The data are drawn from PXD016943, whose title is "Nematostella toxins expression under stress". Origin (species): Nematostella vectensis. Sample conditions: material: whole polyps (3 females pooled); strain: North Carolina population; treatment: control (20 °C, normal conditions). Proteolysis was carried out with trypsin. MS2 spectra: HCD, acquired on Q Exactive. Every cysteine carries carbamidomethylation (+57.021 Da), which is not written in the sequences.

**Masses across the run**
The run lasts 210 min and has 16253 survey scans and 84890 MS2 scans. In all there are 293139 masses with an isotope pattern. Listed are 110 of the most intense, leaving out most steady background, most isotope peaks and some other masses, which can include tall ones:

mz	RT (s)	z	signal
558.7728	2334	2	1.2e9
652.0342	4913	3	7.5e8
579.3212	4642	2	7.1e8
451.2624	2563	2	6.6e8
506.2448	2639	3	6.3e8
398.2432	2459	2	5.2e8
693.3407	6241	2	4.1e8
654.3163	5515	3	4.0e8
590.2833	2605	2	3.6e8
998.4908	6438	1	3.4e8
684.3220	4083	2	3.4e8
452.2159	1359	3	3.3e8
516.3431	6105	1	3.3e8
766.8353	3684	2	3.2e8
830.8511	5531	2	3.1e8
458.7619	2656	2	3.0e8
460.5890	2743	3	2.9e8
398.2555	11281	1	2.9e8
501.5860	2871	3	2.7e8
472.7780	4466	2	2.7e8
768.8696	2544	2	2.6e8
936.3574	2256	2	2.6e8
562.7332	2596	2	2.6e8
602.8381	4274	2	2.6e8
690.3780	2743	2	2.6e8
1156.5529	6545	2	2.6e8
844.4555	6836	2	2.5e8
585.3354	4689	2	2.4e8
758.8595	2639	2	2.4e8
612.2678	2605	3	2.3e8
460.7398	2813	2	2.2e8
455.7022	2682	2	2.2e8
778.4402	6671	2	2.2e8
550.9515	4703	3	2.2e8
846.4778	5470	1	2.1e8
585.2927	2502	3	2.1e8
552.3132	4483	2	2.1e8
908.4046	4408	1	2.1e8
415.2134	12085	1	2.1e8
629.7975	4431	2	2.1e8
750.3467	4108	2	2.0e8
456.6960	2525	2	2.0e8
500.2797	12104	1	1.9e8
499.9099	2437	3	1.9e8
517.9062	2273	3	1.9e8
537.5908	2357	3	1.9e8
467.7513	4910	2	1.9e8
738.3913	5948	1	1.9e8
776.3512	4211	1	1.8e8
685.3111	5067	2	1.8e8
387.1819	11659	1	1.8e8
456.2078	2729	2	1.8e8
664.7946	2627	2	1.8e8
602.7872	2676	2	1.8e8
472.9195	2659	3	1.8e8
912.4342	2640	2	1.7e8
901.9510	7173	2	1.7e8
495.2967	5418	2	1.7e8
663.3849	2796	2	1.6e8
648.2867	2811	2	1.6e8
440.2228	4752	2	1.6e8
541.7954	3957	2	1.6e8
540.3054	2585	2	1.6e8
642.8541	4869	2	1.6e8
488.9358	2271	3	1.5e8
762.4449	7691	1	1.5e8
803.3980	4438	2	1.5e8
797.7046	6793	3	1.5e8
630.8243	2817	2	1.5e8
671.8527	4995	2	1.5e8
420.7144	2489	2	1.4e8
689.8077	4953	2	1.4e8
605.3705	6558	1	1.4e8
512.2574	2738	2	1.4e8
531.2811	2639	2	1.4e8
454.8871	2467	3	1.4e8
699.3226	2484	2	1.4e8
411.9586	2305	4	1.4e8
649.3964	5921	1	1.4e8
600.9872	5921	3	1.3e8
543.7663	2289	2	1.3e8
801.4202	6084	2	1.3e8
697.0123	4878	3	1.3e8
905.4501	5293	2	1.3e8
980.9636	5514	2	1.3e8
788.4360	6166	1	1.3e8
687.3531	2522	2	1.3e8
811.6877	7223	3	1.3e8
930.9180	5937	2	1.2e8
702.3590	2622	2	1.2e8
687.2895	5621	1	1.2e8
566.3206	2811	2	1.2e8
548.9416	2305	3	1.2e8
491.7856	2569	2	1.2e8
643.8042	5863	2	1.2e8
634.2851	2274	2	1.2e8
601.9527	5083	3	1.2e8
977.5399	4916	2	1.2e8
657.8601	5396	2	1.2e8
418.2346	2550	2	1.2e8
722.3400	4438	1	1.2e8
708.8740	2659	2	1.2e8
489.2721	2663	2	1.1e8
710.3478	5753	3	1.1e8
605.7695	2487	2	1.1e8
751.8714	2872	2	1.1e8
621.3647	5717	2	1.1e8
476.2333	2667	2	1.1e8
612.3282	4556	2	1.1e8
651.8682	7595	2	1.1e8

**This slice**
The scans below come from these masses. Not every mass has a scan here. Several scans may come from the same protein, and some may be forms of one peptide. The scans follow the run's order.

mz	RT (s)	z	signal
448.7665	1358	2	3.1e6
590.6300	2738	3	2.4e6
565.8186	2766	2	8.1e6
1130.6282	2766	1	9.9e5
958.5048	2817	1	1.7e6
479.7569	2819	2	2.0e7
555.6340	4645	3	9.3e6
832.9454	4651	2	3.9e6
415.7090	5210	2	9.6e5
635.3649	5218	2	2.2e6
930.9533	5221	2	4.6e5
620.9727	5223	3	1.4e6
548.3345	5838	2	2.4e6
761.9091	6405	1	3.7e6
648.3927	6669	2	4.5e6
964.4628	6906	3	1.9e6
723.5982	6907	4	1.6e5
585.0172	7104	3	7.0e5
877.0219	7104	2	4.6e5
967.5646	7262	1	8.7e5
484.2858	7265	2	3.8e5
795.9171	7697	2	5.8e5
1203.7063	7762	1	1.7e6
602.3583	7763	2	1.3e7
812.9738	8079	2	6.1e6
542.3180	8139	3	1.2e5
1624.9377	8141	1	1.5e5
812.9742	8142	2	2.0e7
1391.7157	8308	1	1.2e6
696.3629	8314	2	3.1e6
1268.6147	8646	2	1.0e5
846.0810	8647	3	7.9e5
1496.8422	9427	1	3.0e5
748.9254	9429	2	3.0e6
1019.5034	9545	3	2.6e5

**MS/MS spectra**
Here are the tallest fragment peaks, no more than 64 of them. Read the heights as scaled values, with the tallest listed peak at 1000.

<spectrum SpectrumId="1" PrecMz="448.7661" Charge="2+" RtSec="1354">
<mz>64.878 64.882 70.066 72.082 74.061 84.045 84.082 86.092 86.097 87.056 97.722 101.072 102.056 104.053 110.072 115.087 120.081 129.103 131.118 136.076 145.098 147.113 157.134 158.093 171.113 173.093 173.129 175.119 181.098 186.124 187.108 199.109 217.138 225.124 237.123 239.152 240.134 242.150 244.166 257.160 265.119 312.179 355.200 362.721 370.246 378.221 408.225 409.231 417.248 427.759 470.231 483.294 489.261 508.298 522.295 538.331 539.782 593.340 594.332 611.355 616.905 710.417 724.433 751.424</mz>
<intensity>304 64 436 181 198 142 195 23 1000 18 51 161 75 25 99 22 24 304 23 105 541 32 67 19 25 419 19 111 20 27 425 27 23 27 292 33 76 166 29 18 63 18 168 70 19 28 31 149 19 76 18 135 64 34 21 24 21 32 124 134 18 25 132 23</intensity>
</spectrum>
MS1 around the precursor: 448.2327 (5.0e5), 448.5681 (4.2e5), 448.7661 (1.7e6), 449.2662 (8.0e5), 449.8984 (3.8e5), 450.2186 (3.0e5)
Possible peptides:
1. TAIQKPAPA, 98%
Source protein: thioredoxin-dependent peroxiredoxin (NEMVEDRAFT_v1g198315, A7RK73)
Annotation:
m/z 86.097: Imm-L/I
m/z 145.098: a2+
m/z 70.066: Imm-P
m/z 187.108: y2+
m/z 173.093: b2+
m/z 74.061: a1+
m/z 84.082: Imm-K-NH3
m/z 355.200: y4+
m/z 242.150: y5++
m/z 101.072: Imm-Q
m/z 84.045: Imm-Q-NH3
m/z 483.294: y5+
m/z 611.355: y6+
m/z 724.433: y7+
m/z 594.332: y6-NH3+
m/z 240.134: y3-H2O+
m/z 362.721: y7++
m/z 710.417: b7+
m/z 370.246: int(IQK)
m/z 257.160: int(QK)

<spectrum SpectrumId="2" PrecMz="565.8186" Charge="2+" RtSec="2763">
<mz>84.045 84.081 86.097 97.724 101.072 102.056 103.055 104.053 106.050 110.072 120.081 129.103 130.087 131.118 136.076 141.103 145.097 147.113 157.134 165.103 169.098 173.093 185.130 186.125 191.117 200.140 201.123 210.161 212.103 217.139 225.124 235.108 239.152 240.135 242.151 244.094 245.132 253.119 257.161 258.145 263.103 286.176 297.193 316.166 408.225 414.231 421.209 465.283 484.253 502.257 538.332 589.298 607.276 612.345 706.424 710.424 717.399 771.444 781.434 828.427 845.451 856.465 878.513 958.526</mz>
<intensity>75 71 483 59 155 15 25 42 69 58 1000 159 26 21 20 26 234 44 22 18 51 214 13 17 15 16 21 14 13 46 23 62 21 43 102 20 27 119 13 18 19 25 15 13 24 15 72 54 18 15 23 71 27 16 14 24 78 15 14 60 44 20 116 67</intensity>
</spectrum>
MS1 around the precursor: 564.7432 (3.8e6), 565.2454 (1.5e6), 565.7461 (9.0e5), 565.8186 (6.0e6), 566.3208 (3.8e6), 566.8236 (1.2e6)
Compared with scan 1, the neutral mass is about 234.10 Da heavier. Shared peaks include scan 1's b2+ and b7+. Shifted by that mass: scan 1's y2+ to 421.209 (y4+ here), y4+ to 589.298 (y6+ here), y5+ to 717.399 (y7+ here), y6+ to 845.451 (y8+ here), y7+ to 958.526 (y9+ here).
Possible peptides:
1. TAIQKPAPAFS, 99%
Source protein: thioredoxin-dependent peroxiredoxin (NEMVEDRAFT_v1g198315, A7RK73)
Annotation:
m/z 120.081: Imm-F
m/z 86.097: Imm-L/I
m/z 145.097: a2+
m/z 173.093: b2+
m/z 101.072: Imm-Q
m/z 253.119: y2+
m/z 878.513: b9+
m/z 242.151: int(IQ)
m/z 717.399: y7+
m/z 84.045: Imm-Q-NH3
m/z 421.209: y4+
m/z 84.081: Imm-K-NH3
m/z 589.298: y6+
m/z 106.050: y1+
m/z 958.526: y9+
m/z 235.108: y2-H2O+
m/z 828.427: y8-NH3+
m/z 169.098: int(PA)
m/z 845.451: y8+
m/z 240.135: int(APA)
m/z 141.103: int(PA-CO)
m/z 286.176: b3+
m/z 710.424: b7+
m/z 157.134: int(AI-CO)
m/z 484.253: int(PAPAF)
m/z 414.231: b4+
m/z 297.193: int(KPA)
m/z 185.130: int(AI)
m/z 257.161: int(QK)
m/z 316.166: int(PAF)

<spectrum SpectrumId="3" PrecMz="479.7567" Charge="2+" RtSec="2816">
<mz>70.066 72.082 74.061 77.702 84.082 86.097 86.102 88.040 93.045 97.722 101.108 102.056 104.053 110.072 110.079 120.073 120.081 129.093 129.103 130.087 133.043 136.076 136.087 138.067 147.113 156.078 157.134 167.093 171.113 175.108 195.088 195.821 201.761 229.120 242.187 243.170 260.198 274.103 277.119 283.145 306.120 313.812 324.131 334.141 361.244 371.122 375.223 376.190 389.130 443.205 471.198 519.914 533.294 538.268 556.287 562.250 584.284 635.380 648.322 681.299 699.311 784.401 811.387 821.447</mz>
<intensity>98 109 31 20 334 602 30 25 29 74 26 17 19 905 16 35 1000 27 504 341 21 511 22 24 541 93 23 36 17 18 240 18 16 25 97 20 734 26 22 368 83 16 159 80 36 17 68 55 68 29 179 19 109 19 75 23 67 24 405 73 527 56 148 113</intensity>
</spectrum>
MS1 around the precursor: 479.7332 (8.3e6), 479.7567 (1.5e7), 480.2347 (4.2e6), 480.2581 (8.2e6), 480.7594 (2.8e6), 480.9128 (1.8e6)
Possible peptides:
1. HGEFIDLK, 99%
Source protein: thioredoxin-dependent peroxiredoxin (NEMVEDRAFT_v1g198315, A7RK73)
Annotation:
m/z 120.081: Imm-F
m/z 110.072: Imm-H
m/z 260.198: y2+
m/z 86.097: Imm-L/I
m/z 147.113: y1+
m/z 699.311: b6+
m/z 129.103: y1-H2O+
m/z 130.087: y1-NH3+
m/z 84.082: Imm-K-NH3
m/z 195.088: b2+
m/z 471.198: b4+
m/z 324.131: b3+
m/z 821.447: y7+
m/z 242.187: y2-H2O+
m/z 306.120: b3-H2O+
m/z 334.141: int(GEF)
m/z 556.287: a5+
m/z 681.299: b6-H2O+
m/z 375.223: y3+
m/z 584.284: b5+
m/z 376.190: int(FID)
m/z 167.093: a2+
m/z 443.205: a4+
m/z 101.108: Imm-K
m/z 229.120: int(ID)
m/z 88.040: Imm-D
m/z 635.380: y5+
m/z 277.119: int(EF)
m/z 243.170: y2-NH3+
m/z 102.056: Imm-E

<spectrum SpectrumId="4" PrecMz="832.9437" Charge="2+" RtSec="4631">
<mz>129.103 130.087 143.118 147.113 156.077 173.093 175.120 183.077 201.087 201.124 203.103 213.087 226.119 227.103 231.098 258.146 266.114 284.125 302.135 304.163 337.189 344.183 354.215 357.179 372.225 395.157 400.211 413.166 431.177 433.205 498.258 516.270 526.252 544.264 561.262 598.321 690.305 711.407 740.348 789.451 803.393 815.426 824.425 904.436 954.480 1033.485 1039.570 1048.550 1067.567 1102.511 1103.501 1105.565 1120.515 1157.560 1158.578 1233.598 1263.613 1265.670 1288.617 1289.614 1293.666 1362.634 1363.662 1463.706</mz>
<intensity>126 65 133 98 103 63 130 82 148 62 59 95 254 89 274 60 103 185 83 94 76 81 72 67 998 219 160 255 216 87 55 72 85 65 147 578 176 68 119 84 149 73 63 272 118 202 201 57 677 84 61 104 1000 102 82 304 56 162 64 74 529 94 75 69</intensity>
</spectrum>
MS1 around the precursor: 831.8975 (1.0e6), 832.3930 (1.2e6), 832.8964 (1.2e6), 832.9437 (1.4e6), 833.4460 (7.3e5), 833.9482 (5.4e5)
Possible peptides:
1. GWRPGADTIIPEPQK, 90%
Source protein: thioredoxin-dependent peroxiredoxin (NEMVEDRAFT_v1g198315, A7RK73)
Annotation:
m/z 372.225: y3+
m/z 1067.567: b10+
m/z 598.321: y5+
m/z 1293.666: b12+
m/z 226.119: int(PGA)
m/z 1039.570: a10+
m/z 1265.670: y12+
m/z 400.211: b3+
m/z 129.103: y1-H2O+
m/z 740.348: b7+
m/z 954.480: b9+
m/z 147.113: y1+
m/z 354.215: y3-H2O+
m/z 711.407: y6+
m/z 130.087: y1-NH3+
m/z 824.425: parent-NH3++
m/z 258.146: y2-NH3+

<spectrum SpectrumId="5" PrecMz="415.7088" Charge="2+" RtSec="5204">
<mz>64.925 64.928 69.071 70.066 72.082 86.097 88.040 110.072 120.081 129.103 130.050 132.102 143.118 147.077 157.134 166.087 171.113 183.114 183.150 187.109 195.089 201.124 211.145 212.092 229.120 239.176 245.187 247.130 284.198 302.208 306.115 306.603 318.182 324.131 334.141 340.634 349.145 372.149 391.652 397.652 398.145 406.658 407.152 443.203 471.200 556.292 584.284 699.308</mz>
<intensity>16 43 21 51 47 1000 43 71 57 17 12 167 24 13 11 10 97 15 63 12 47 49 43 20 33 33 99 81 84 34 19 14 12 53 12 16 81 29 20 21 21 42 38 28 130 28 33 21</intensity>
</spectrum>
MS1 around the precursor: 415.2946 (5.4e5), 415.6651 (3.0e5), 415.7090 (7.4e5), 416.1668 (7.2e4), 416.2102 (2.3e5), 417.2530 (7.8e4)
Against scan 3, the neutral mass is about 128.10 Da lighter. Shared peaks include that scan's b2+, b3+, b4+, b5+ and b6+. Shifted by that mass: scan 3's y2+ to 132.102 (y1+ here), y3+ to 247.130 (y2+ here).
Possible peptides:
1. HGEFIDL, 95%
Source protein: thioredoxin-dependent peroxiredoxin (NEMVEDRAFT_v1g198315, A7RK73)
Annotation:
m/z 86.097: Imm-L/I
m/z 132.102: y1+
m/z 471.200: b4+
m/z 247.130: y2+
m/z 110.072: Imm-H
m/z 120.081: Imm-F
m/z 324.131: b3+
m/z 195.089: b2+
m/z 88.040: Imm-D
m/z 584.284: b5+
m/z 229.120: y2-H2O+
m/z 443.203: a4+
m/z 556.292: a5+
m/z 699.308: b6+
m/z 334.141: int(GEF)

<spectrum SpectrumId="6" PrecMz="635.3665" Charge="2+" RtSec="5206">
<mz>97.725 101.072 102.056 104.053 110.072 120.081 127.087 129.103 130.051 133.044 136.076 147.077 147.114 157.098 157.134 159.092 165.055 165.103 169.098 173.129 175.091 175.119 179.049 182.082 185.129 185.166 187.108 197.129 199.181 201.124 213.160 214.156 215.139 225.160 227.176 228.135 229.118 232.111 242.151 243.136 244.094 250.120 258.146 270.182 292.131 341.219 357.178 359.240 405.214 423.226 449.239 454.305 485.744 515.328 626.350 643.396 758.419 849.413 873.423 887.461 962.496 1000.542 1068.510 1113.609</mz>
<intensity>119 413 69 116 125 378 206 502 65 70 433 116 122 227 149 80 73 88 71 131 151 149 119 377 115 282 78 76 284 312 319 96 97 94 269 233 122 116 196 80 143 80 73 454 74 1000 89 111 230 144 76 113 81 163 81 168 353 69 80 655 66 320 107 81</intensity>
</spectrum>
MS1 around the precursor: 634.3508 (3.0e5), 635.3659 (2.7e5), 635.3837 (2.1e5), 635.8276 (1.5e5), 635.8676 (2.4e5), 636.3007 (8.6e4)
Possible peptides:
1. GVLLEDQGVALR, 99%
Source protein: thioredoxin-dependent peroxiredoxin (NEMVEDRAFT_v1g198315, A7RK73)
Annotation:
m/z 341.219: int(GVAL)
m/z 887.461: y8+
m/z 129.103: a2+
m/z 270.182: b3+
m/z 101.072: Imm-Q
m/z 758.419: y7+
m/z 1000.542: y9+
m/z 228.135: int(GVA)
m/z 157.098: b2+
m/z 643.396: y6+
m/z 515.328: y5+
m/z 175.119: y1+
m/z 359.240: y3+
m/z 626.350: parent-H2O++
m/z 102.056: Imm-E

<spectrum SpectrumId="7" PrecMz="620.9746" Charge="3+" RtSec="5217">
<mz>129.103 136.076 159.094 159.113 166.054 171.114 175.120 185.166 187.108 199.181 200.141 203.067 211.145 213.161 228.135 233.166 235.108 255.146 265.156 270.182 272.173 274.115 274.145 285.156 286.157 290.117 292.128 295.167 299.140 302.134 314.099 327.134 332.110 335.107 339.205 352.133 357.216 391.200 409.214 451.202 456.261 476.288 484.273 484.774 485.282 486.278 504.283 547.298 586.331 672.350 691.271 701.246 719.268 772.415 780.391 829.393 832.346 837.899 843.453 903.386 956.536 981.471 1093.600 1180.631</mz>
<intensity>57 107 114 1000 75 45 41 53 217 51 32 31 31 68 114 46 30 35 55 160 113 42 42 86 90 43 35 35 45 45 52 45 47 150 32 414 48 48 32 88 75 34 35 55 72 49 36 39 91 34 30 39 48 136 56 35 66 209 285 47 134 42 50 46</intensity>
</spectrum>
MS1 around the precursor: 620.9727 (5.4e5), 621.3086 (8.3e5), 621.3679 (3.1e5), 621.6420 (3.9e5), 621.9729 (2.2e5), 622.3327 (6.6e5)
Possible peptides:
1. SVDSEYSHLAWTNVPR, 99%
Source protein: thioredoxin-dependent peroxiredoxin (NEMVEDRAFT_v1g198315, A7RK73)
Annotation:
m/z 159.113: a2+
m/z 843.453: y7+
m/z 187.108: b2+
m/z 837.899: y14++
m/z 772.415: y6+
m/z 956.536: y8+
m/z 159.094: Imm-W
m/z 272.173: y2+
m/z 136.076: Imm-Y
m/z 586.331: y5+
m/z 285.156: y5-NH3++
m/z 485.282: y4+
m/z 780.391: y13++
m/z 314.099: int(DSE-H2O)
m/z 1093.600: y9+
m/z 332.110: int(DSE)
m/z 1180.631: y10+
m/z 302.134: b3+
m/z 274.145: a3+
m/z 175.120: y1+
m/z 547.298: y9++
m/z 255.146: y2-NH3+
m/z 829.393: y14-NH3++
m/z 672.350: y11++
m/z 203.067: int(DS)

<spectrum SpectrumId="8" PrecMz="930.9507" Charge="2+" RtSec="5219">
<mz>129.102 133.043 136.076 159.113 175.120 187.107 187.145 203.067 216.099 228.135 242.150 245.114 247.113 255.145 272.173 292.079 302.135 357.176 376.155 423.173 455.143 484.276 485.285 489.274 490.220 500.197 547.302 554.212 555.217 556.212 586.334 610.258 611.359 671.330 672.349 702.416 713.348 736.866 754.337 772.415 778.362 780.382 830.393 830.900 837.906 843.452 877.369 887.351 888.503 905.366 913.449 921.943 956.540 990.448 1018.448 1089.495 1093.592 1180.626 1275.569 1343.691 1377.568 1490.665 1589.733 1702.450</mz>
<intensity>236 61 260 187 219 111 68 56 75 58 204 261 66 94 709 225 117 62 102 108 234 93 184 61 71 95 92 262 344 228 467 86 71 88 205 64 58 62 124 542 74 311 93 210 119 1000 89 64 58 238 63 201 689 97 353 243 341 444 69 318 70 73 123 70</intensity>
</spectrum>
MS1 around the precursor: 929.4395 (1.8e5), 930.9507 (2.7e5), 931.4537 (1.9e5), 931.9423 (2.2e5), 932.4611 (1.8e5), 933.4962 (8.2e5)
Same neutral mass as scan 7, at another charge and at about the same time. The peaks in common include that scan's y7+, y8+, y9+, y9++, y10+, y11++, y13++ and y14++.
Possible peptides:
1. SVDSEYSHLAWTNVPR, 99%
Source protein: thioredoxin-dependent peroxiredoxin (NEMVEDRAFT_v1g198315, A7RK73)
Annotation:
m/z 843.452: y7+
m/z 272.173: y2+
m/z 956.540: y8+
m/z 772.415: y6+
m/z 586.334: y5+
m/z 1180.626: y10+
m/z 1018.448: b9+
m/z 1093.592: y9+
m/z 1343.691: y11+
m/z 780.382: y13++
m/z 136.076: Imm-Y
m/z 1089.495: b10+
m/z 905.366: b8+
m/z 175.120: y1+
m/z 672.349: y11++
m/z 921.943: parent-H2O++
m/z 159.113: a2+
m/z 485.285: y4+
m/z 1589.733: b14+
m/z 837.906: y14++
m/z 302.135: b3+
m/z 187.107: b2+
m/z 500.197: b5-H2O+
m/z 255.145: y2-NH3+
m/z 547.302: y9++
m/z 877.369: a8+
m/z 216.099: int(TN)
m/z 1490.665: b13+
m/z 1275.569: b11+
m/z 887.351: b8-H2O+
m/z 736.866: y12++
m/z 203.067: int(DS)

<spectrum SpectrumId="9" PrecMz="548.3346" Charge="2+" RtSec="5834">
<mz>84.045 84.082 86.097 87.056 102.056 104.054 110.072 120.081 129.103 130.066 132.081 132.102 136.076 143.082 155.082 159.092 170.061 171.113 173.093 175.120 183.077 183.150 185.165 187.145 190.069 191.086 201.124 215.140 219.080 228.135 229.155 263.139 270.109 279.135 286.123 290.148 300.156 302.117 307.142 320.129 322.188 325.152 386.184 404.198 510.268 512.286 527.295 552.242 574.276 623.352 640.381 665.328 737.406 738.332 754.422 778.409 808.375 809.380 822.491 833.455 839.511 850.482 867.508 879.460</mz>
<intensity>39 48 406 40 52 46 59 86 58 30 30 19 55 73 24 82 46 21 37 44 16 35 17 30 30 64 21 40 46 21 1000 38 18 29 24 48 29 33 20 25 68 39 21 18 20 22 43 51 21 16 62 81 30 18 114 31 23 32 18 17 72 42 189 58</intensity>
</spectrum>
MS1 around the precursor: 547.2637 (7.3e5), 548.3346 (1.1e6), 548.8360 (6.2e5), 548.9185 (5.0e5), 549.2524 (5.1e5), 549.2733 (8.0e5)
Possible peptides:
1. KGGIGNINIPI, 99%
Source protein: thioredoxin-dependent peroxiredoxin (NEMVEDRAFT_v1g198315, A7RK73)
Annotation:
m/z 229.155: y2+
m/z 86.097: Imm-L/I
m/z 867.508: b9+
m/z 754.422: b8+
m/z 839.511: a9+
m/z 640.381: b7+
m/z 84.082: Imm-K-NH3
m/z 527.295: b6+
m/z 850.482: b9-NH3+
m/z 87.056: Imm-N
m/z 171.113: int(GI)
m/z 228.135: int(NI)
m/z 510.268: b6-NH3+
m/z 132.102: y1+
m/z 623.352: b7-NH3+

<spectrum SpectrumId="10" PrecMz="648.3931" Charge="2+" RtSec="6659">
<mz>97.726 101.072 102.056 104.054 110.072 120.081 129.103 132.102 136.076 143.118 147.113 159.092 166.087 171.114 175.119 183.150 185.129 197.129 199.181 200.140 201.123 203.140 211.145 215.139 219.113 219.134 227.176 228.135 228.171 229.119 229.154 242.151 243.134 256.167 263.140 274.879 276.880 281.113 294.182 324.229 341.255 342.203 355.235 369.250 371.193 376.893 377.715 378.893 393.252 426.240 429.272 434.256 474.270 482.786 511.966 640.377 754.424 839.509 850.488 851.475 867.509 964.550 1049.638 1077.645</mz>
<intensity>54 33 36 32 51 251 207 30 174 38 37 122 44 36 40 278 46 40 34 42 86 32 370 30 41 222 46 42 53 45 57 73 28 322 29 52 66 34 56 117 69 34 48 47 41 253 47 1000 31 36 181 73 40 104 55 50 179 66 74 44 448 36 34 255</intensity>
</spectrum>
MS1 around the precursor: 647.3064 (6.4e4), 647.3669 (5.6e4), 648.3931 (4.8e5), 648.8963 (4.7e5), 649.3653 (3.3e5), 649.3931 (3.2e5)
Against scan 9, this peptide measures about 200.12 Da heavier. The peaks in common include that scan's b7+, b8+ and b9+. Shifted by that mass: that scan's y2+ to 429.272 (y4+ here).
Possible peptides:
1. KGGIGNINIPILS, 75%
Source protein: thioredoxin-dependent peroxiredoxin (NEMVEDRAFT_v1g198315, A7RK73), if the peptide is right
Annotation:
m/z 867.509: b9+
m/z 1077.645: b11+
m/z 219.134: y2+
m/z 429.272: y4+
m/z 754.424: b8+
m/z 324.229: int(IPI)
m/z 482.786: b10++
m/z 201.123: y2-H2O+
m/z 850.488: b9-NH3+
m/z 434.256: b9++
m/z 839.509: a9+
m/z 640.377: b7+
m/z 377.715: b8++
m/z 228.135: int(GGI)
m/z 474.270: b10-NH3++
m/z 964.550: b10+

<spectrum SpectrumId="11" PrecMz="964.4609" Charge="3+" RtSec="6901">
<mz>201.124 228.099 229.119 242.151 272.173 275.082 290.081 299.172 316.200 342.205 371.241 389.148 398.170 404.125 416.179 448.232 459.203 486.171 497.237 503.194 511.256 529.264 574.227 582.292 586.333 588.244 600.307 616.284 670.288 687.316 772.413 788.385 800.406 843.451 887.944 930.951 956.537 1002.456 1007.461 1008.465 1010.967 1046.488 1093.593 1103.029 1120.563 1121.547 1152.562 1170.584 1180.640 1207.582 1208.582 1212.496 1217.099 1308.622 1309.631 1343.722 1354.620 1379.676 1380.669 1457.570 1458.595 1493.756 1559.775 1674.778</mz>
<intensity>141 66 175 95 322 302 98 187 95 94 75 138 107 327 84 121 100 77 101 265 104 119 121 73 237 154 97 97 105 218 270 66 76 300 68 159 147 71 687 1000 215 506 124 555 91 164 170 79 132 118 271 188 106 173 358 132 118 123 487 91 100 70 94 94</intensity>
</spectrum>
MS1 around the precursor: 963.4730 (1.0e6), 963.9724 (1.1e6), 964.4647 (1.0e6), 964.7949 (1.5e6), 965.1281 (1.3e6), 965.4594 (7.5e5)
Against scan 7, this peptide measures about 1030.46 Da heavier. Recurring here: that scan's y2+, y5+, y6+, y7+, y8+ and y9+.
Possible peptides:
1. AINCEVIACSVDSEYSHLAWTNVPR, 99%
Source protein: thioredoxin-dependent peroxiredoxin (NEMVEDRAFT_v1g198315, A7RK73)
Annotation:
m/z 1103.029: y19++
m/z 1046.488: y18++
m/z 404.125: int(NCE)
m/z 272.173: y2+
m/z 275.082: int(NC)
m/z 843.451: y7+
m/z 1208.582: y21-NH3++
m/z 772.413: y6+
m/z 503.194: int(NCEV)
m/z 586.333: y5+
m/z 687.316: b6+
m/z 1010.967: y17++
m/z 299.172: b3+
m/z 229.119: int(EV)
m/z 1152.562: y20++
m/z 930.951: y16++
m/z 588.244: b5+
m/z 956.537: y8+
m/z 201.124: int(EV-CO)
m/z 389.148: int(CEV)
m/z 1093.593: y9+
m/z 670.288: b6-NH3+
m/z 459.203: b4+
m/z 290.081: int(CE)
m/z 342.205: int(EVI)
m/z 1559.775: y13+
m/z 1674.778: y14+
m/z 800.406: b7+
m/z 371.241: y3+
m/z 1002.456: y17-NH3++

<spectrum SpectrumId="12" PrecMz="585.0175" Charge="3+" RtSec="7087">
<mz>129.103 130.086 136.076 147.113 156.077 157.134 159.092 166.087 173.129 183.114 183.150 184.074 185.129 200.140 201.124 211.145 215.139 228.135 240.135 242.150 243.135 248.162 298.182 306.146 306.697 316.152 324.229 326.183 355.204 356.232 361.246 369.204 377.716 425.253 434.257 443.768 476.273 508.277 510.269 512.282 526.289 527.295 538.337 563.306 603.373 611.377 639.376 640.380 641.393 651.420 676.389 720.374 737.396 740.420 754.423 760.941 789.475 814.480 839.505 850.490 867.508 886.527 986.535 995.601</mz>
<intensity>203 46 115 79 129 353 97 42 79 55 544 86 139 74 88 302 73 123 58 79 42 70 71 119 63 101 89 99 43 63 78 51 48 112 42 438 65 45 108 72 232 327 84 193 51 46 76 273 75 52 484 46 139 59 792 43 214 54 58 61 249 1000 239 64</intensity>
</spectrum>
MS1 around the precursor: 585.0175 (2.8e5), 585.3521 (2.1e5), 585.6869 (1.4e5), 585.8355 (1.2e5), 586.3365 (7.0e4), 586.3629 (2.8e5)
Against scan 9, the neutral mass is about 657.38 Da heavier. The peaks in common include scan 9's b6+, b7+, b8+ and b9+. Shifted by that mass: scan 9's y1+ to 789.475 (y7+ here), y2+ to 886.527 (y8+ here).
Possible peptides:
1. KGGIGNINIPILSDLTK, 99%
Source protein: thioredoxin-dependent peroxiredoxin (NEMVEDRAFT_v1g198315, A7RK73)
Annotation:
m/z 886.527: y8+
m/z 754.423: b8+
m/z 183.150: int(IP-CO)
m/z 676.389: y6+
m/z 443.768: y8++
m/z 527.295: b6+
m/z 211.145: int(IP)
m/z 640.380: b7+
m/z 867.508: b9+
m/z 526.289: int(PILSD)
m/z 789.475: y7+
m/z 129.103: y1-H2O+
m/z 563.306: y5+
m/z 737.396: b8-NH3+
m/z 228.135: int(NI)
m/z 425.253: b9-H2O++
m/z 510.269: b6-NH3+
m/z 316.152: int(LSD)
m/z 324.229: int(IPI)
m/z 201.124: int(LS)
m/z 173.129: int(LS-CO)
m/z 147.113: y1+
m/z 361.246: y3+
m/z 639.376: int(PILSDL)
m/z 200.140: int(NI-CO)
m/z 215.139: int(LT)
m/z 248.162: y2+
m/z 476.273: y4+
m/z 356.232: b4+
m/z 183.114: int(LS-H2O)
m/z 369.204: b8-NH3++
m/z 377.716: b8++
m/z 130.086: y1-NH3+
m/z 434.257: b9++

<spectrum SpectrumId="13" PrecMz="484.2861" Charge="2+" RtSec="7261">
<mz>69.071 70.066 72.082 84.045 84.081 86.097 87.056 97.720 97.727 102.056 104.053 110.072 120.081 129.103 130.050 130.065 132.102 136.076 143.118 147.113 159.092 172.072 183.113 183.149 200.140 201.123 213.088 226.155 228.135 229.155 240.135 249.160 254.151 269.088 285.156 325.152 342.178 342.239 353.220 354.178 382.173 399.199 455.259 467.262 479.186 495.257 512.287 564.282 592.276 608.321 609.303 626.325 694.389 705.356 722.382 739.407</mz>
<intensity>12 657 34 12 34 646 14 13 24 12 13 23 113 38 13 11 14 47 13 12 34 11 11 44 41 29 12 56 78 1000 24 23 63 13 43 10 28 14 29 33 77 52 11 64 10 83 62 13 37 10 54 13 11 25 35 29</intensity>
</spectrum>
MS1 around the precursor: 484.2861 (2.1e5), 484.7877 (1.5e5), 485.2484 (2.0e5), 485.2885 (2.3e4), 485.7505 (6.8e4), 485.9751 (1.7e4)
Relative to scan 9, this peptide measures about 128.10 Da lighter. Recurring here: that scan's y1+ and y2+. Shifted by that mass: scan 9's b6+ to 399.199 (b5+ here), b7+ to 512.287 (b6+ here), b8+ to 626.325 (b7+ here), b9+ to 739.407 (b8+ here).
Possible peptides:
1. GGIGNINIPI, 99%
Source protein: thioredoxin-dependent peroxiredoxin (NEMVEDRAFT_v1g198315, A7RK73)
Annotation:
m/z 229.155: y2+
m/z 70.066: Imm-P
m/z 86.097: Imm-L/I
m/z 495.257: b6-NH3+
m/z 228.135: b3+
m/z 382.173: b5-NH3+
m/z 512.287: b6+
m/z 609.303: b7-NH3+
m/z 399.199: b5+
m/z 285.156: b4+
m/z 200.140: a3+
m/z 722.382: b8-NH3+
m/z 739.407: b8+
m/z 342.178: int(NIN)
m/z 342.239: y3+
m/z 87.056: a2+
m/z 132.102: y1+
m/z 626.325: b7+
m/z 172.072: int(GN)
m/z 455.259: int(NINI)
m/z 608.321: b7-H2O+

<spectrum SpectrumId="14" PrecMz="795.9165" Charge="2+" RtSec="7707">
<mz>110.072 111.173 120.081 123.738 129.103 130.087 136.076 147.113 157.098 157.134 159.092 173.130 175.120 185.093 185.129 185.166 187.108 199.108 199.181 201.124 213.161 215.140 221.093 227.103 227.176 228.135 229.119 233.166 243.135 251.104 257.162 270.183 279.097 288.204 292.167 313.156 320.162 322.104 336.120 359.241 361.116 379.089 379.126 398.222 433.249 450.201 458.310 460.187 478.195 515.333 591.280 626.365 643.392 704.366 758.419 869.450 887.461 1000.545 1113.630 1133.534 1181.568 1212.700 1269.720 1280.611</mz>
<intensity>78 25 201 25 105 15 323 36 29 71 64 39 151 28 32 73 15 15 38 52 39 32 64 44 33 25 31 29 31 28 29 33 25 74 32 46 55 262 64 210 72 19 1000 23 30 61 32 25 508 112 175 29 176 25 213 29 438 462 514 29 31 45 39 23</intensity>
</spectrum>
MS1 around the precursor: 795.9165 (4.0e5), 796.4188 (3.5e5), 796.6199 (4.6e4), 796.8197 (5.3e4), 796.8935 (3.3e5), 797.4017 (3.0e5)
Against scan 6, this peptide measures about 321.10 Da heavier. Shared peaks include scan 6's y1+, y3+, y5+, y6+, y7+, y8+ and y9+. Moved by the same mass: that scan's b2+ to 478.195 (b4+ here), b3+ to 591.280 (b5+ here).
Possible peptides:
1. (carb)-DYGVLLEDQGVALR, 85%
Source protein: thioredoxin-dependent peroxiredoxin (NEMVEDRAFT_v1g198315, A7RK73)
Annotation:
m/z 379.126: b3+
m/z 1113.630: y10+
m/z 478.195: b4+
m/z 1000.545: y9+
m/z 887.461: y8+
m/z 136.076: Imm-Y
m/z 322.104: b2+
m/z 758.419: y7+
m/z 359.241: y3+
m/z 643.392: y6+
m/z 591.280: b5+
m/z 175.120: y1+
m/z 515.333: y5+
m/z 129.103: int(GV-CO)
m/z 288.204: y2+
m/z 185.166: int(VL-CO)
m/z 361.116: b3-H2O+
m/z 157.134: int(AL-CO)
m/z 221.093: int(YG)
m/z 450.201: a4+
m/z 320.162: int(YGV)
m/z 1212.700: y11+
m/z 213.161: int(VL)
m/z 1269.720: y12+
m/z 199.181: int(LL-CO)
m/z 227.176: int(LL)
m/z 270.183: int(GVL)
m/z 185.129: int(AL)
m/z 215.140: int(LE-CO)
m/z 458.310: y4+
m/z 243.135: int(LE)
m/z 433.249: int(YGVL)
m/z 626.365: y6-NH3+
m/z 869.450: y8-H2O+
m/z 157.098: int(GV)
m/z 704.366: b6+
m/z 460.187: b4-H2O+
m/z 228.135: int(GVA)

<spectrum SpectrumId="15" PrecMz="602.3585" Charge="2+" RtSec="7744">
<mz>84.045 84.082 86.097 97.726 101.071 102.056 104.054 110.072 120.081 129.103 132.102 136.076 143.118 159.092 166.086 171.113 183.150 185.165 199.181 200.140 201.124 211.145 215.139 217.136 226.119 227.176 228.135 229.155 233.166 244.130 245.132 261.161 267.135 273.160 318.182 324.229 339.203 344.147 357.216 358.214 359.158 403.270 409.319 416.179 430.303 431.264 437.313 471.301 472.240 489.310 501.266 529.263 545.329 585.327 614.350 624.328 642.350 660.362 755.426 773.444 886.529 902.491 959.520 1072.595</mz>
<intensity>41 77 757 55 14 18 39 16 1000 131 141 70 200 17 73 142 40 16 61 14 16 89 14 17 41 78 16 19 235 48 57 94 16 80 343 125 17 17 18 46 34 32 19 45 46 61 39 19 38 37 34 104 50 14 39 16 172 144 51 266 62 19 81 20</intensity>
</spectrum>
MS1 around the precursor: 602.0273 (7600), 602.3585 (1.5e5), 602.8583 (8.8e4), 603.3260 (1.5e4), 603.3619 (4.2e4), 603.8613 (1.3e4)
Possible peptides:
1. GLFIIDDKGIL, 99%
Source protein: thioredoxin-dependent peroxiredoxin (NEMVEDRAFT_v1g198315, A7RK73)
Annotation:
m/z 120.081: Imm-F
m/z 86.097: Imm-L/I
m/z 318.182: b3+
m/z 773.444: y7+
m/z 233.166: int(LF-CO)
m/z 143.118: a2+
m/z 642.350: y6-H2O+
m/z 660.362: y6+
m/z 171.113: b2+
m/z 132.102: y1+
m/z 261.161: int(LF)
m/z 959.520: b9+
m/z 227.176: y2-H2O+
m/z 84.082: Imm-K-NH3
m/z 886.529: y8+
m/z 431.264: b4+
m/z 755.426: y7-H2O+
m/z 545.329: y5+
m/z 244.130: int(DK)
m/z 430.303: y4+
m/z 416.179: int(DDKG)
m/z 472.240: int(IDDK)
m/z 359.158: int(DDK)
m/z 403.270: a4+
m/z 1072.595: b10+
m/z 902.491: b8+
m/z 344.147: int(IDD)

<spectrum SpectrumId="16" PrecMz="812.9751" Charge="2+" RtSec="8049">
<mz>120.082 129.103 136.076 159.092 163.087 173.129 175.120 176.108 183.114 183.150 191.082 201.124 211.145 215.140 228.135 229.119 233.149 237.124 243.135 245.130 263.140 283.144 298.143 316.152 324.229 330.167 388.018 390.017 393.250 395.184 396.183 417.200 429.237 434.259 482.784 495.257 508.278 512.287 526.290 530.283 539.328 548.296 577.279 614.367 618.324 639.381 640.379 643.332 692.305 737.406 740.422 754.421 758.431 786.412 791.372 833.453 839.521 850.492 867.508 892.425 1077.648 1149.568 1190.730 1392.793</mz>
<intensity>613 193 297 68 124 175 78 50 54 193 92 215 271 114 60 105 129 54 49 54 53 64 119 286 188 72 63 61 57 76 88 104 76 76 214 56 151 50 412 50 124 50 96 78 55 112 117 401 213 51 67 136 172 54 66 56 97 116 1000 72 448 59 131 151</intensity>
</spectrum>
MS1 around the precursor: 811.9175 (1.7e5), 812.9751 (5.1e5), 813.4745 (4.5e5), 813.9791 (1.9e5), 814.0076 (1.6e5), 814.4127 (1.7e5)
Compared with scan 12, the neutral mass is about 128.10 Da lighter. The peaks in common include that scan's b7+, b8+, b9+ and b9++. Moved by the same mass: that scan's y3+ to 233.149 (y2+ here), y6+ to 548.296 (y5+ here), y8+ to 758.431 (y7+ here).
Possible peptides:
1. KGGIGNINIPILSDLT, 99%
Source protein: thioredoxin-dependent peroxiredoxin (NEMVEDRAFT_v1g198315, A7RK73)
Annotation:
m/z 867.508: b9+
m/z 1077.648: b11+
m/z 526.290: int(PILSD)
m/z 316.152: int(LSD)
m/z 482.784: b10++
m/z 324.229: int(IPI)
m/z 758.431: y7+
m/z 1392.793: b14+
m/z 754.421: b8+
m/z 1190.730: b12+
m/z 233.149: y2+
m/z 539.328: b11++
m/z 298.143: int(LSD-H2O)
m/z 640.379: b7+
m/z 850.492: b9-NH3+
m/z 215.140: y2-H2O+
m/z 639.381: b13++
m/z 417.200: y4-H2O+
m/z 434.259: b9++
m/z 429.237: int(ILSD)
m/z 330.167: y3-H2O+
m/z 740.422: y7-H2O+
m/z 228.135: int(GGI)
m/z 737.406: b8-NH3+
m/z 548.296: y5+
m/z 530.283: y5-H2O+

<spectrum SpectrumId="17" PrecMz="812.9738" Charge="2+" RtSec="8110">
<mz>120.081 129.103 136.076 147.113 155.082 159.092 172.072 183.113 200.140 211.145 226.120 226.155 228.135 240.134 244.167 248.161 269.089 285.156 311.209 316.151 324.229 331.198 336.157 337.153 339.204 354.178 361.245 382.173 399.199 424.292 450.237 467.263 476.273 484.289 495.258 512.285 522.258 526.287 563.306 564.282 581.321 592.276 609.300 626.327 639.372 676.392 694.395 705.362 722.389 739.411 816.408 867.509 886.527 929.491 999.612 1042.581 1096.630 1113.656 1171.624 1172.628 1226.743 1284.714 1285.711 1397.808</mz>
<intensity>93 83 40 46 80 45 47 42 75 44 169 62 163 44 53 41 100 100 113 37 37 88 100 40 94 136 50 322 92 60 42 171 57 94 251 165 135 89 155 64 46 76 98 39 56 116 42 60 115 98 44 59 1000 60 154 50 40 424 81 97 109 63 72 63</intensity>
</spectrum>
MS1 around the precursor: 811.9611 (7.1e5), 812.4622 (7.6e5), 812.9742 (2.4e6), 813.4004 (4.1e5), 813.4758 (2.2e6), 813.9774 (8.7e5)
Relative to scan 12, this peptide measures about 128.10 Da lighter. Recurring here: scan 12's y1+, y2+, y3+, y4+, y5+, y6+ and y8+. Shifted by that mass: scan 12's b4+ to 228.135 (b3+ here), b6+ to 399.199 (b5+ here), b7+ to 512.285 (b6+ here), b8+ to 626.327 (b7+ here), b9+ to 739.411 (b8+ here).
Possible peptides:
1. GGIGNINIPILSDLTK, 99%
Source protein: thioredoxin-dependent peroxiredoxin (NEMVEDRAFT_v1g198315, A7RK73)
Annotation:
m/z 886.527: y8+
m/z 1113.656: y10+
m/z 382.173: b5-NH3+
m/z 495.258: b6-NH3+
m/z 512.285: b6+
m/z 228.135: b3+
m/z 563.306: y5+
m/z 999.612: y9+
m/z 676.392: y6+
m/z 722.389: b8-NH3+
m/z 1226.743: y11+
m/z 285.156: b4+
m/z 739.411: b8+
m/z 609.300: b7-NH3+
m/z 484.289: a6+
m/z 399.199: b5+
m/z 526.287: int(PILSD)
m/z 129.103: y1-H2O+
m/z 200.140: a3+
m/z 1397.808: y13+
m/z 476.273: y4+
m/z 639.372: int(PILSDL)
m/z 361.245: y3+
m/z 172.072: int(GN)
m/z 147.113: y1+
m/z 211.145: int(IP)
m/z 248.161: y2+
m/z 1096.630: y10-NH3+
m/z 626.327: b7+
m/z 316.151: int(LSD)
m/z 324.229: int(IPI)

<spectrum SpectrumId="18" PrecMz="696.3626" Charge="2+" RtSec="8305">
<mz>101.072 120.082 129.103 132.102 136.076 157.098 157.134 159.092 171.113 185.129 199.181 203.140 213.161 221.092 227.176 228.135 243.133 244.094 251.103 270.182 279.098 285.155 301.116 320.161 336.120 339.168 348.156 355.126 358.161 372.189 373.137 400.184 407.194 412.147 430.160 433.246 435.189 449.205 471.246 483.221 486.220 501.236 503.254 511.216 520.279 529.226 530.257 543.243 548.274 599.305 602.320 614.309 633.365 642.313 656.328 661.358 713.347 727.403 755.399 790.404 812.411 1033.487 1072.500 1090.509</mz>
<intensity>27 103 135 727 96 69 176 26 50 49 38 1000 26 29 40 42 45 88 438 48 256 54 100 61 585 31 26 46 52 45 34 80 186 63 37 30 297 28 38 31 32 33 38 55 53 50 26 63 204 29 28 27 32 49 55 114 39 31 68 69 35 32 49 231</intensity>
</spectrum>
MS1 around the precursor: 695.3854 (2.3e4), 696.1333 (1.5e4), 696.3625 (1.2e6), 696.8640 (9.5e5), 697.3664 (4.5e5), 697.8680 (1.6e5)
Possible peptides:
1. DYGVLLEDQGVAL, 99%
Source protein: thioredoxin-dependent peroxiredoxin (NEMVEDRAFT_v1g198315, A7RK73)
Annotation:
m/z 203.140: y2+
m/z 132.102: y1+
m/z 336.120: b3+
m/z 251.103: a2+
m/z 435.189: b4+
m/z 279.098: b2+
m/z 1090.509: b10+
m/z 548.274: b5+
m/z 407.194: a4+
m/z 129.103: int(GV-CO)
m/z 661.358: b6+
m/z 301.116: int(DQG)
m/z 136.076: Imm-Y
m/z 244.094: int(DQ)
m/z 400.184: int(DQGV)
m/z 790.404: b7+
m/z 157.098: int(GV)
m/z 320.161: int(YGV)
m/z 285.155: int(QGV)
m/z 520.279: a5+
m/z 358.161: int(LED)
m/z 171.113: int(VA)
m/z 1072.500: b10-H2O+
m/z 185.129: y2-H2O+
m/z 270.182: int(GVL)
m/z 355.126: int(EDQ-H2O)
m/z 243.133: int(LE)
m/z 228.135: int(GVA)
m/z 227.176: int(LL)
m/z 713.347: y7-H2O+
m/z 199.181: int(LL-CO)
m/z 471.246: int(LLED)
m/z 430.160: int(EDQG)
m/z 373.137: int(EDQ)
m/z 633.365: a6+
m/z 1033.487: b9+
m/z 486.220: int(LEDQ)
m/z 433.246: int(YGVL)
m/z 221.092: int(YG)
m/z 602.320: y6+
m/z 101.072: Imm-Q
m/z 213.161: int(VL)

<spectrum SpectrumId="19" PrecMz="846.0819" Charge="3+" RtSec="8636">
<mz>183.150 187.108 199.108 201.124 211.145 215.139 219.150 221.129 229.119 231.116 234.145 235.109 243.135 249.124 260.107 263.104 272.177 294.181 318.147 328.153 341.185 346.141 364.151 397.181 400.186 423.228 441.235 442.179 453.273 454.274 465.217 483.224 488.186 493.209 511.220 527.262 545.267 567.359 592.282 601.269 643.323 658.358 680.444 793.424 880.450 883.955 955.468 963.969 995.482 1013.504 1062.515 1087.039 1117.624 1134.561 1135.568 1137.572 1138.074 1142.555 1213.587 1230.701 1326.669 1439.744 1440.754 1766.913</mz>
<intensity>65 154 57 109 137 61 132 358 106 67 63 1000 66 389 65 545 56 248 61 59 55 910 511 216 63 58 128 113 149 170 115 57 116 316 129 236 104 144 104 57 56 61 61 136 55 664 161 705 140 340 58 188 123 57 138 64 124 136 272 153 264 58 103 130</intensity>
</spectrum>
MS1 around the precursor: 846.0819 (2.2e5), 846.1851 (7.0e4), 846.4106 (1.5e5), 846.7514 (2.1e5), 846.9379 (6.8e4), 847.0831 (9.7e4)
Possible peptides:
1. DFTFVCPTEIIAFSDRVDEFK, 99%
Source protein: thioredoxin-dependent peroxiredoxin (NEMVEDRAFT_v1g198315, A7RK73)
Annotation:
m/z 235.109: a2+
m/z 346.141: b3-H2O+
m/z 963.969: y16++
m/z 883.955: y15++
m/z 263.104: b2+
m/z 364.151: b3+
m/z 249.124: int(FT)
m/z 221.129: int(FT-CO)
m/z 1013.504: y17++
m/z 493.209: b4-H2O+
m/z 1213.587: y10+
m/z 1326.669: y11+
m/z 294.181: y2+
m/z 1087.039: y18++
m/z 995.482: y8+
m/z 793.424: y6+
m/z 1142.555: y9+
m/z 1766.913: y15+
m/z 511.220: b4+
m/z 441.235: int(PTEI)
m/z 1138.074: y19++ M+1
m/z 488.186: int(CPTE)
m/z 592.282: b5-H2O+
m/z 231.116: int(FT-H2O)
m/z 243.135: int(EI)
m/z 260.107: int(VC)
m/z 1137.572: y19++
m/z 215.139: int(EI-CO)
m/z 328.153: int(PTE)
m/z 1439.744: y12+
m/z 423.228: y3+
m/z 483.224: a4+
m/z 199.108: int(PT)

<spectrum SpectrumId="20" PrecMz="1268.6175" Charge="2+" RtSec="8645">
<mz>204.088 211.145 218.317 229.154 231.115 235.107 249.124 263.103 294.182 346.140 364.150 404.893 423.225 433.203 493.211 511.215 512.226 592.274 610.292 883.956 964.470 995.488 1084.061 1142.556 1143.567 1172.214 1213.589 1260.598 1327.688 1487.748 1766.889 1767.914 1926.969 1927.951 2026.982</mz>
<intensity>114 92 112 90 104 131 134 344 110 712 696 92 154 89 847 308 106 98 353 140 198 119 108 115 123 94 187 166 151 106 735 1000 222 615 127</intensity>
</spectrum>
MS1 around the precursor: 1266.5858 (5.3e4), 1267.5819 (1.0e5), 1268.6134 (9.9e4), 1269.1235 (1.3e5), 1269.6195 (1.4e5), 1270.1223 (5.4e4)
Same neutral mass as scan 19, at another charge and at about the same time. Shared peaks include scan 19's b4+, y2+, y3+, y8+, y9+, y10+, y15+ and y15++.
Possible peptides:
1. DFTFVCPTEIIAFSDRVDEFK, 99%
Source protein: thioredoxin-dependent peroxiredoxin (NEMVEDRAFT_v1g198315, A7RK73)
Annotation:
m/z 493.211: b4-H2O+
m/z 1766.889: y15+
m/z 346.140: b3-H2O+
m/z 364.150: b3+
m/z 610.292: b5+
m/z 263.103: b2+
m/z 511.215: b4+
m/z 1213.589: y10+
m/z 423.225: y3+
m/z 883.956: y15++
m/z 249.124: int(FT)
m/z 235.107: a2+
m/z 1143.567: y9+ M+1
m/z 995.488: y8+
m/z 1142.556: y9+
m/z 294.182: y2+
m/z 231.115: int(FT-H2O)
m/z 592.274: b5-H2O+

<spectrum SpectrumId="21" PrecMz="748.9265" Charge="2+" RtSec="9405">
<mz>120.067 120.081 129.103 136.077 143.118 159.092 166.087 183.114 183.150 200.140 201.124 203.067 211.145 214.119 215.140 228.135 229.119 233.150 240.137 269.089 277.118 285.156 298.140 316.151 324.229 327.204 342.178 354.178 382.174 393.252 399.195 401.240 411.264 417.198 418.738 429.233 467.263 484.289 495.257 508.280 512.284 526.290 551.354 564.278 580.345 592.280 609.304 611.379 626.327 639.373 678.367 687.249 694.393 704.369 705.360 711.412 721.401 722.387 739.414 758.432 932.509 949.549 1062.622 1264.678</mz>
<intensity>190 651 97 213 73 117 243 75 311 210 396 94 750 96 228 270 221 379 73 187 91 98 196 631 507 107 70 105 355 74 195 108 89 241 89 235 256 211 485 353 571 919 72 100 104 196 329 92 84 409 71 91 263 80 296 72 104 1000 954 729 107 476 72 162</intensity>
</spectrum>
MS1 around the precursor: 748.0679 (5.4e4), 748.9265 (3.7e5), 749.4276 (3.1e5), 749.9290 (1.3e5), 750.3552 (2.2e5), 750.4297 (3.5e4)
Relative to scan 17, this peptide measures about 128.09 Da lighter. Shared peaks include that scan's b3+, b4+, b5+, b6+, b7+ and b8+. Moved by the same mass: scan 17's y2+ to 120.067 (y1+ here), y3+ to 233.150 (y2+ here), y8+ to 758.432 (y7+ here).
Possible peptides:
1. GGIGNINIPILSDLT, 99%
Source protein: thioredoxin-dependent peroxiredoxin (NEMVEDRAFT_v1g198315, A7RK73)
Annotation:
m/z 722.387: b8-NH3+
m/z 739.414: b8+
m/z 526.290: int(PILSD)
m/z 211.145: int(IP)
m/z 758.432: y7+
m/z 316.151: int(LSD)
m/z 512.284: b6+
m/z 324.229: int(IPI)
m/z 495.257: b6-NH3+
m/z 949.549: b10+
m/z 639.373: int(PILSDL)
m/z 201.124: int(LS)
m/z 233.150: y2+
m/z 382.174: b5-NH3+
m/z 609.304: b7-NH3+
m/z 183.150: int(IP-CO)
m/z 228.135: b3+
m/z 417.198: y4-H2O+
m/z 429.233: int(ILSD)
m/z 215.140: y2-H2O+
m/z 229.119: int(DL)
m/z 484.289: a6+
m/z 200.140: a3+
m/z 298.140: int(LSD-H2O)
m/z 399.195: b5+
m/z 120.067: y1+
m/z 721.401: b8-H2O+
m/z 285.156: b4+
m/z 203.067: int(SD)
m/z 411.264: int(PILS)
m/z 626.327: b7+
m/z 183.114: int(LS-H2O)
m/z 711.412: a8+
m/z 1062.622: b11+
m/z 342.178: int(NIN)

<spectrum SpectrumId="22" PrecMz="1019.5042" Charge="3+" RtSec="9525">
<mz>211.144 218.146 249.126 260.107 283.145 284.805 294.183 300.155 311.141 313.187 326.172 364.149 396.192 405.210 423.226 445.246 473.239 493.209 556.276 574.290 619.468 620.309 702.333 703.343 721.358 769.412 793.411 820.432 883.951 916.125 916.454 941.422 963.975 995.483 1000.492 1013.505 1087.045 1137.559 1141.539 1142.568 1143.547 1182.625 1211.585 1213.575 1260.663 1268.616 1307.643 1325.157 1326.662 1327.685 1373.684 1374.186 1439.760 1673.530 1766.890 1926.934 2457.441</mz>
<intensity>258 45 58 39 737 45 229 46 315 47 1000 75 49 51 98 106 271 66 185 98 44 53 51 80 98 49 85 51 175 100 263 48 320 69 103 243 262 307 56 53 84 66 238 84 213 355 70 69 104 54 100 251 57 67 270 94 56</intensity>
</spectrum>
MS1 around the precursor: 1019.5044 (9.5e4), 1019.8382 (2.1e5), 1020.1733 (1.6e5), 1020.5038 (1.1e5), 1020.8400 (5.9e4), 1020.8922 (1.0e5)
Compared with scan 19, this peptide measures about 520.27 Da heavier. Recurring here: that scan's y11+, y12+, y15+, y15++, y16++, y17++, y18++ and y19++.
Possible peptides:
1. FYPLDFTFVCPTEIIAFSDRVDEFK, 99%
Source protein: thioredoxin-dependent peroxiredoxin (NEMVEDRAFT_v1g198315, A7RK73)
Annotation:
m/z 326.172: int(PLD)
m/z 283.145: a2+
m/z 1268.616: y21++
m/z 963.975: y16++
m/z 311.141: b2+
m/z 1137.559: y19++
m/z 473.239: int(PLDF)
m/z 1766.890: y15+
m/z 916.454: y23+++ M+1
m/z 1087.045: y18++
m/z 211.144: int(PL)
m/z 1374.186: y23++ M+1
m/z 1013.505: y17++
m/z 294.183: y2+
m/z 883.951: y15++
m/z 1326.662: y11+
m/z 1373.684: y23++
m/z 916.125: y23+++
m/z 574.290: int(PLDFT)
m/z 721.358: int(PLDFTF)
m/z 423.226: y3+
m/z 1926.934: y16+
m/z 793.411: y6+
m/z 1213.575: y10+
m/z 364.149: int(DFT)
m/z 1325.157: y22++
m/z 995.483: y8+
m/z 249.126: int(FT)
m/z 1439.760: y12+
m/z 1142.568: y9+
m/z 405.210: y3-H2O+
m/z 396.192: int(FTF)
m/z 260.107: int(VC)

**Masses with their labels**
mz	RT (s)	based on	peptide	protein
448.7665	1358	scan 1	TAIQKPAPA	thioredoxin-dependent peroxiredoxin (A7RK73)
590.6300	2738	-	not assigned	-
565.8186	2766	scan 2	TAIQKPAPAFS	thioredoxin-dependent peroxiredoxin (A7RK73)
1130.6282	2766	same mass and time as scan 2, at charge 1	TAIQKPAPAFS	thioredoxin-dependent peroxiredoxin (A7RK73)
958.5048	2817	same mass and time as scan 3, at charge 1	HGEFIDLK	thioredoxin-dependent peroxiredoxin (A7RK73)
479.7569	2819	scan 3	HGEFIDLK	thioredoxin-dependent peroxiredoxin (A7RK73)
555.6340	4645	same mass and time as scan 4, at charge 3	GWRPGADTIIPEPQK	thioredoxin-dependent peroxiredoxin (A7RK73)
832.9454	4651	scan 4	GWRPGADTIIPEPQK	thioredoxin-dependent peroxiredoxin (A7RK73)
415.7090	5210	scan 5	HGEFIDL	thioredoxin-dependent peroxiredoxin (A7RK73)
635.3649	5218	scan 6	GVLLEDQGVALR	thioredoxin-dependent peroxiredoxin (A7RK73)
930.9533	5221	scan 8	SVDSEYSHLAWTNVPR	thioredoxin-dependent peroxiredoxin (A7RK73)
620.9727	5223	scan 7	SVDSEYSHLAWTNVPR	thioredoxin-dependent peroxiredoxin (A7RK73)
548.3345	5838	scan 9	KGGIGNINIPI	thioredoxin-dependent peroxiredoxin (A7RK73)
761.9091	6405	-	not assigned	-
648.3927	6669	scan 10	KGGIGNINIPILS (uncertain)	thioredoxin-dependent peroxiredoxin (A7RK73), if the peptide is right
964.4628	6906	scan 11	AINCEVIACSVDSEYSHLAWTNVPR	thioredoxin-dependent peroxiredoxin (A7RK73)
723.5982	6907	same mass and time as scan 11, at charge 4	AINCEVIACSVDSEYSHLAWTNVPR	thioredoxin-dependent peroxiredoxin (A7RK73)
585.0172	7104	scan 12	KGGIGNINIPILSDLTK	thioredoxin-dependent peroxiredoxin (A7RK73)
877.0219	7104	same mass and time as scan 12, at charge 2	KGGIGNINIPILSDLTK	thioredoxin-dependent peroxiredoxin (A7RK73)
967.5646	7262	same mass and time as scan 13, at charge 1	GGIGNINIPI	thioredoxin-dependent peroxiredoxin (A7RK73)
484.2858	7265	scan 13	GGIGNINIPI	thioredoxin-dependent peroxiredoxin (A7RK73)
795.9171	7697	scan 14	(carb)-DYGVLLEDQGVALR	thioredoxin-dependent peroxiredoxin (A7RK73)
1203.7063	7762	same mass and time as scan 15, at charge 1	GLFIIDDKGIL	thioredoxin-dependent peroxiredoxin (A7RK73)
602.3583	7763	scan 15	GLFIIDDKGIL	thioredoxin-dependent peroxiredoxin (A7RK73)
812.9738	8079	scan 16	KGGIGNINIPILSDLT	thioredoxin-dependent peroxiredoxin (A7RK73)
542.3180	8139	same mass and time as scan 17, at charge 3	GGIGNINIPILSDLTK	thioredoxin-dependent peroxiredoxin (A7RK73)
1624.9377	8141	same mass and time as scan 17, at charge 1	GGIGNINIPILSDLTK	thioredoxin-dependent peroxiredoxin (A7RK73)
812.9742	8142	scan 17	GGIGNINIPILSDLTK	thioredoxin-dependent peroxiredoxin (A7RK73)
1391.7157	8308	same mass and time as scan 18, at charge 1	DYGVLLEDQGVAL	thioredoxin-dependent peroxiredoxin (A7RK73)
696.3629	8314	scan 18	DYGVLLEDQGVAL	thioredoxin-dependent peroxiredoxin (A7RK73)
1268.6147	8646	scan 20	DFTFVCPTEIIAFSDRVDEFK	thioredoxin-dependent peroxiredoxin (A7RK73)
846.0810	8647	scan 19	DFTFVCPTEIIAFSDRVDEFK	thioredoxin-dependent peroxiredoxin (A7RK73)
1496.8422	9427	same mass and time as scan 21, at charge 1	GGIGNINIPILSDLT	thioredoxin-dependent peroxiredoxin (A7RK73)
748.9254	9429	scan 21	GGIGNINIPILSDLT	thioredoxin-dependent peroxiredoxin (A7RK73)
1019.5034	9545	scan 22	FYPLDFTFVCPTEIIAFSDRVDEFK	thioredoxin-dependent peroxiredoxin (A7RK73)

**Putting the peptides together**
- Scans 1, 2, 3, 4, 5, 6, 7, 8, 9, 11, 12, 13, 14, 15, 16, 17, 18, 19, 20, 21 and 22: 19 peptides of thioredoxin-dependent peroxiredoxin (NEMVEDRAFT_v1g198315, A7RK73). These scans cover residues 4-14, 21-28, 41-90, 92-108, 113-137 and 174-188 of its 196 residues. Scan 10 may belong here too.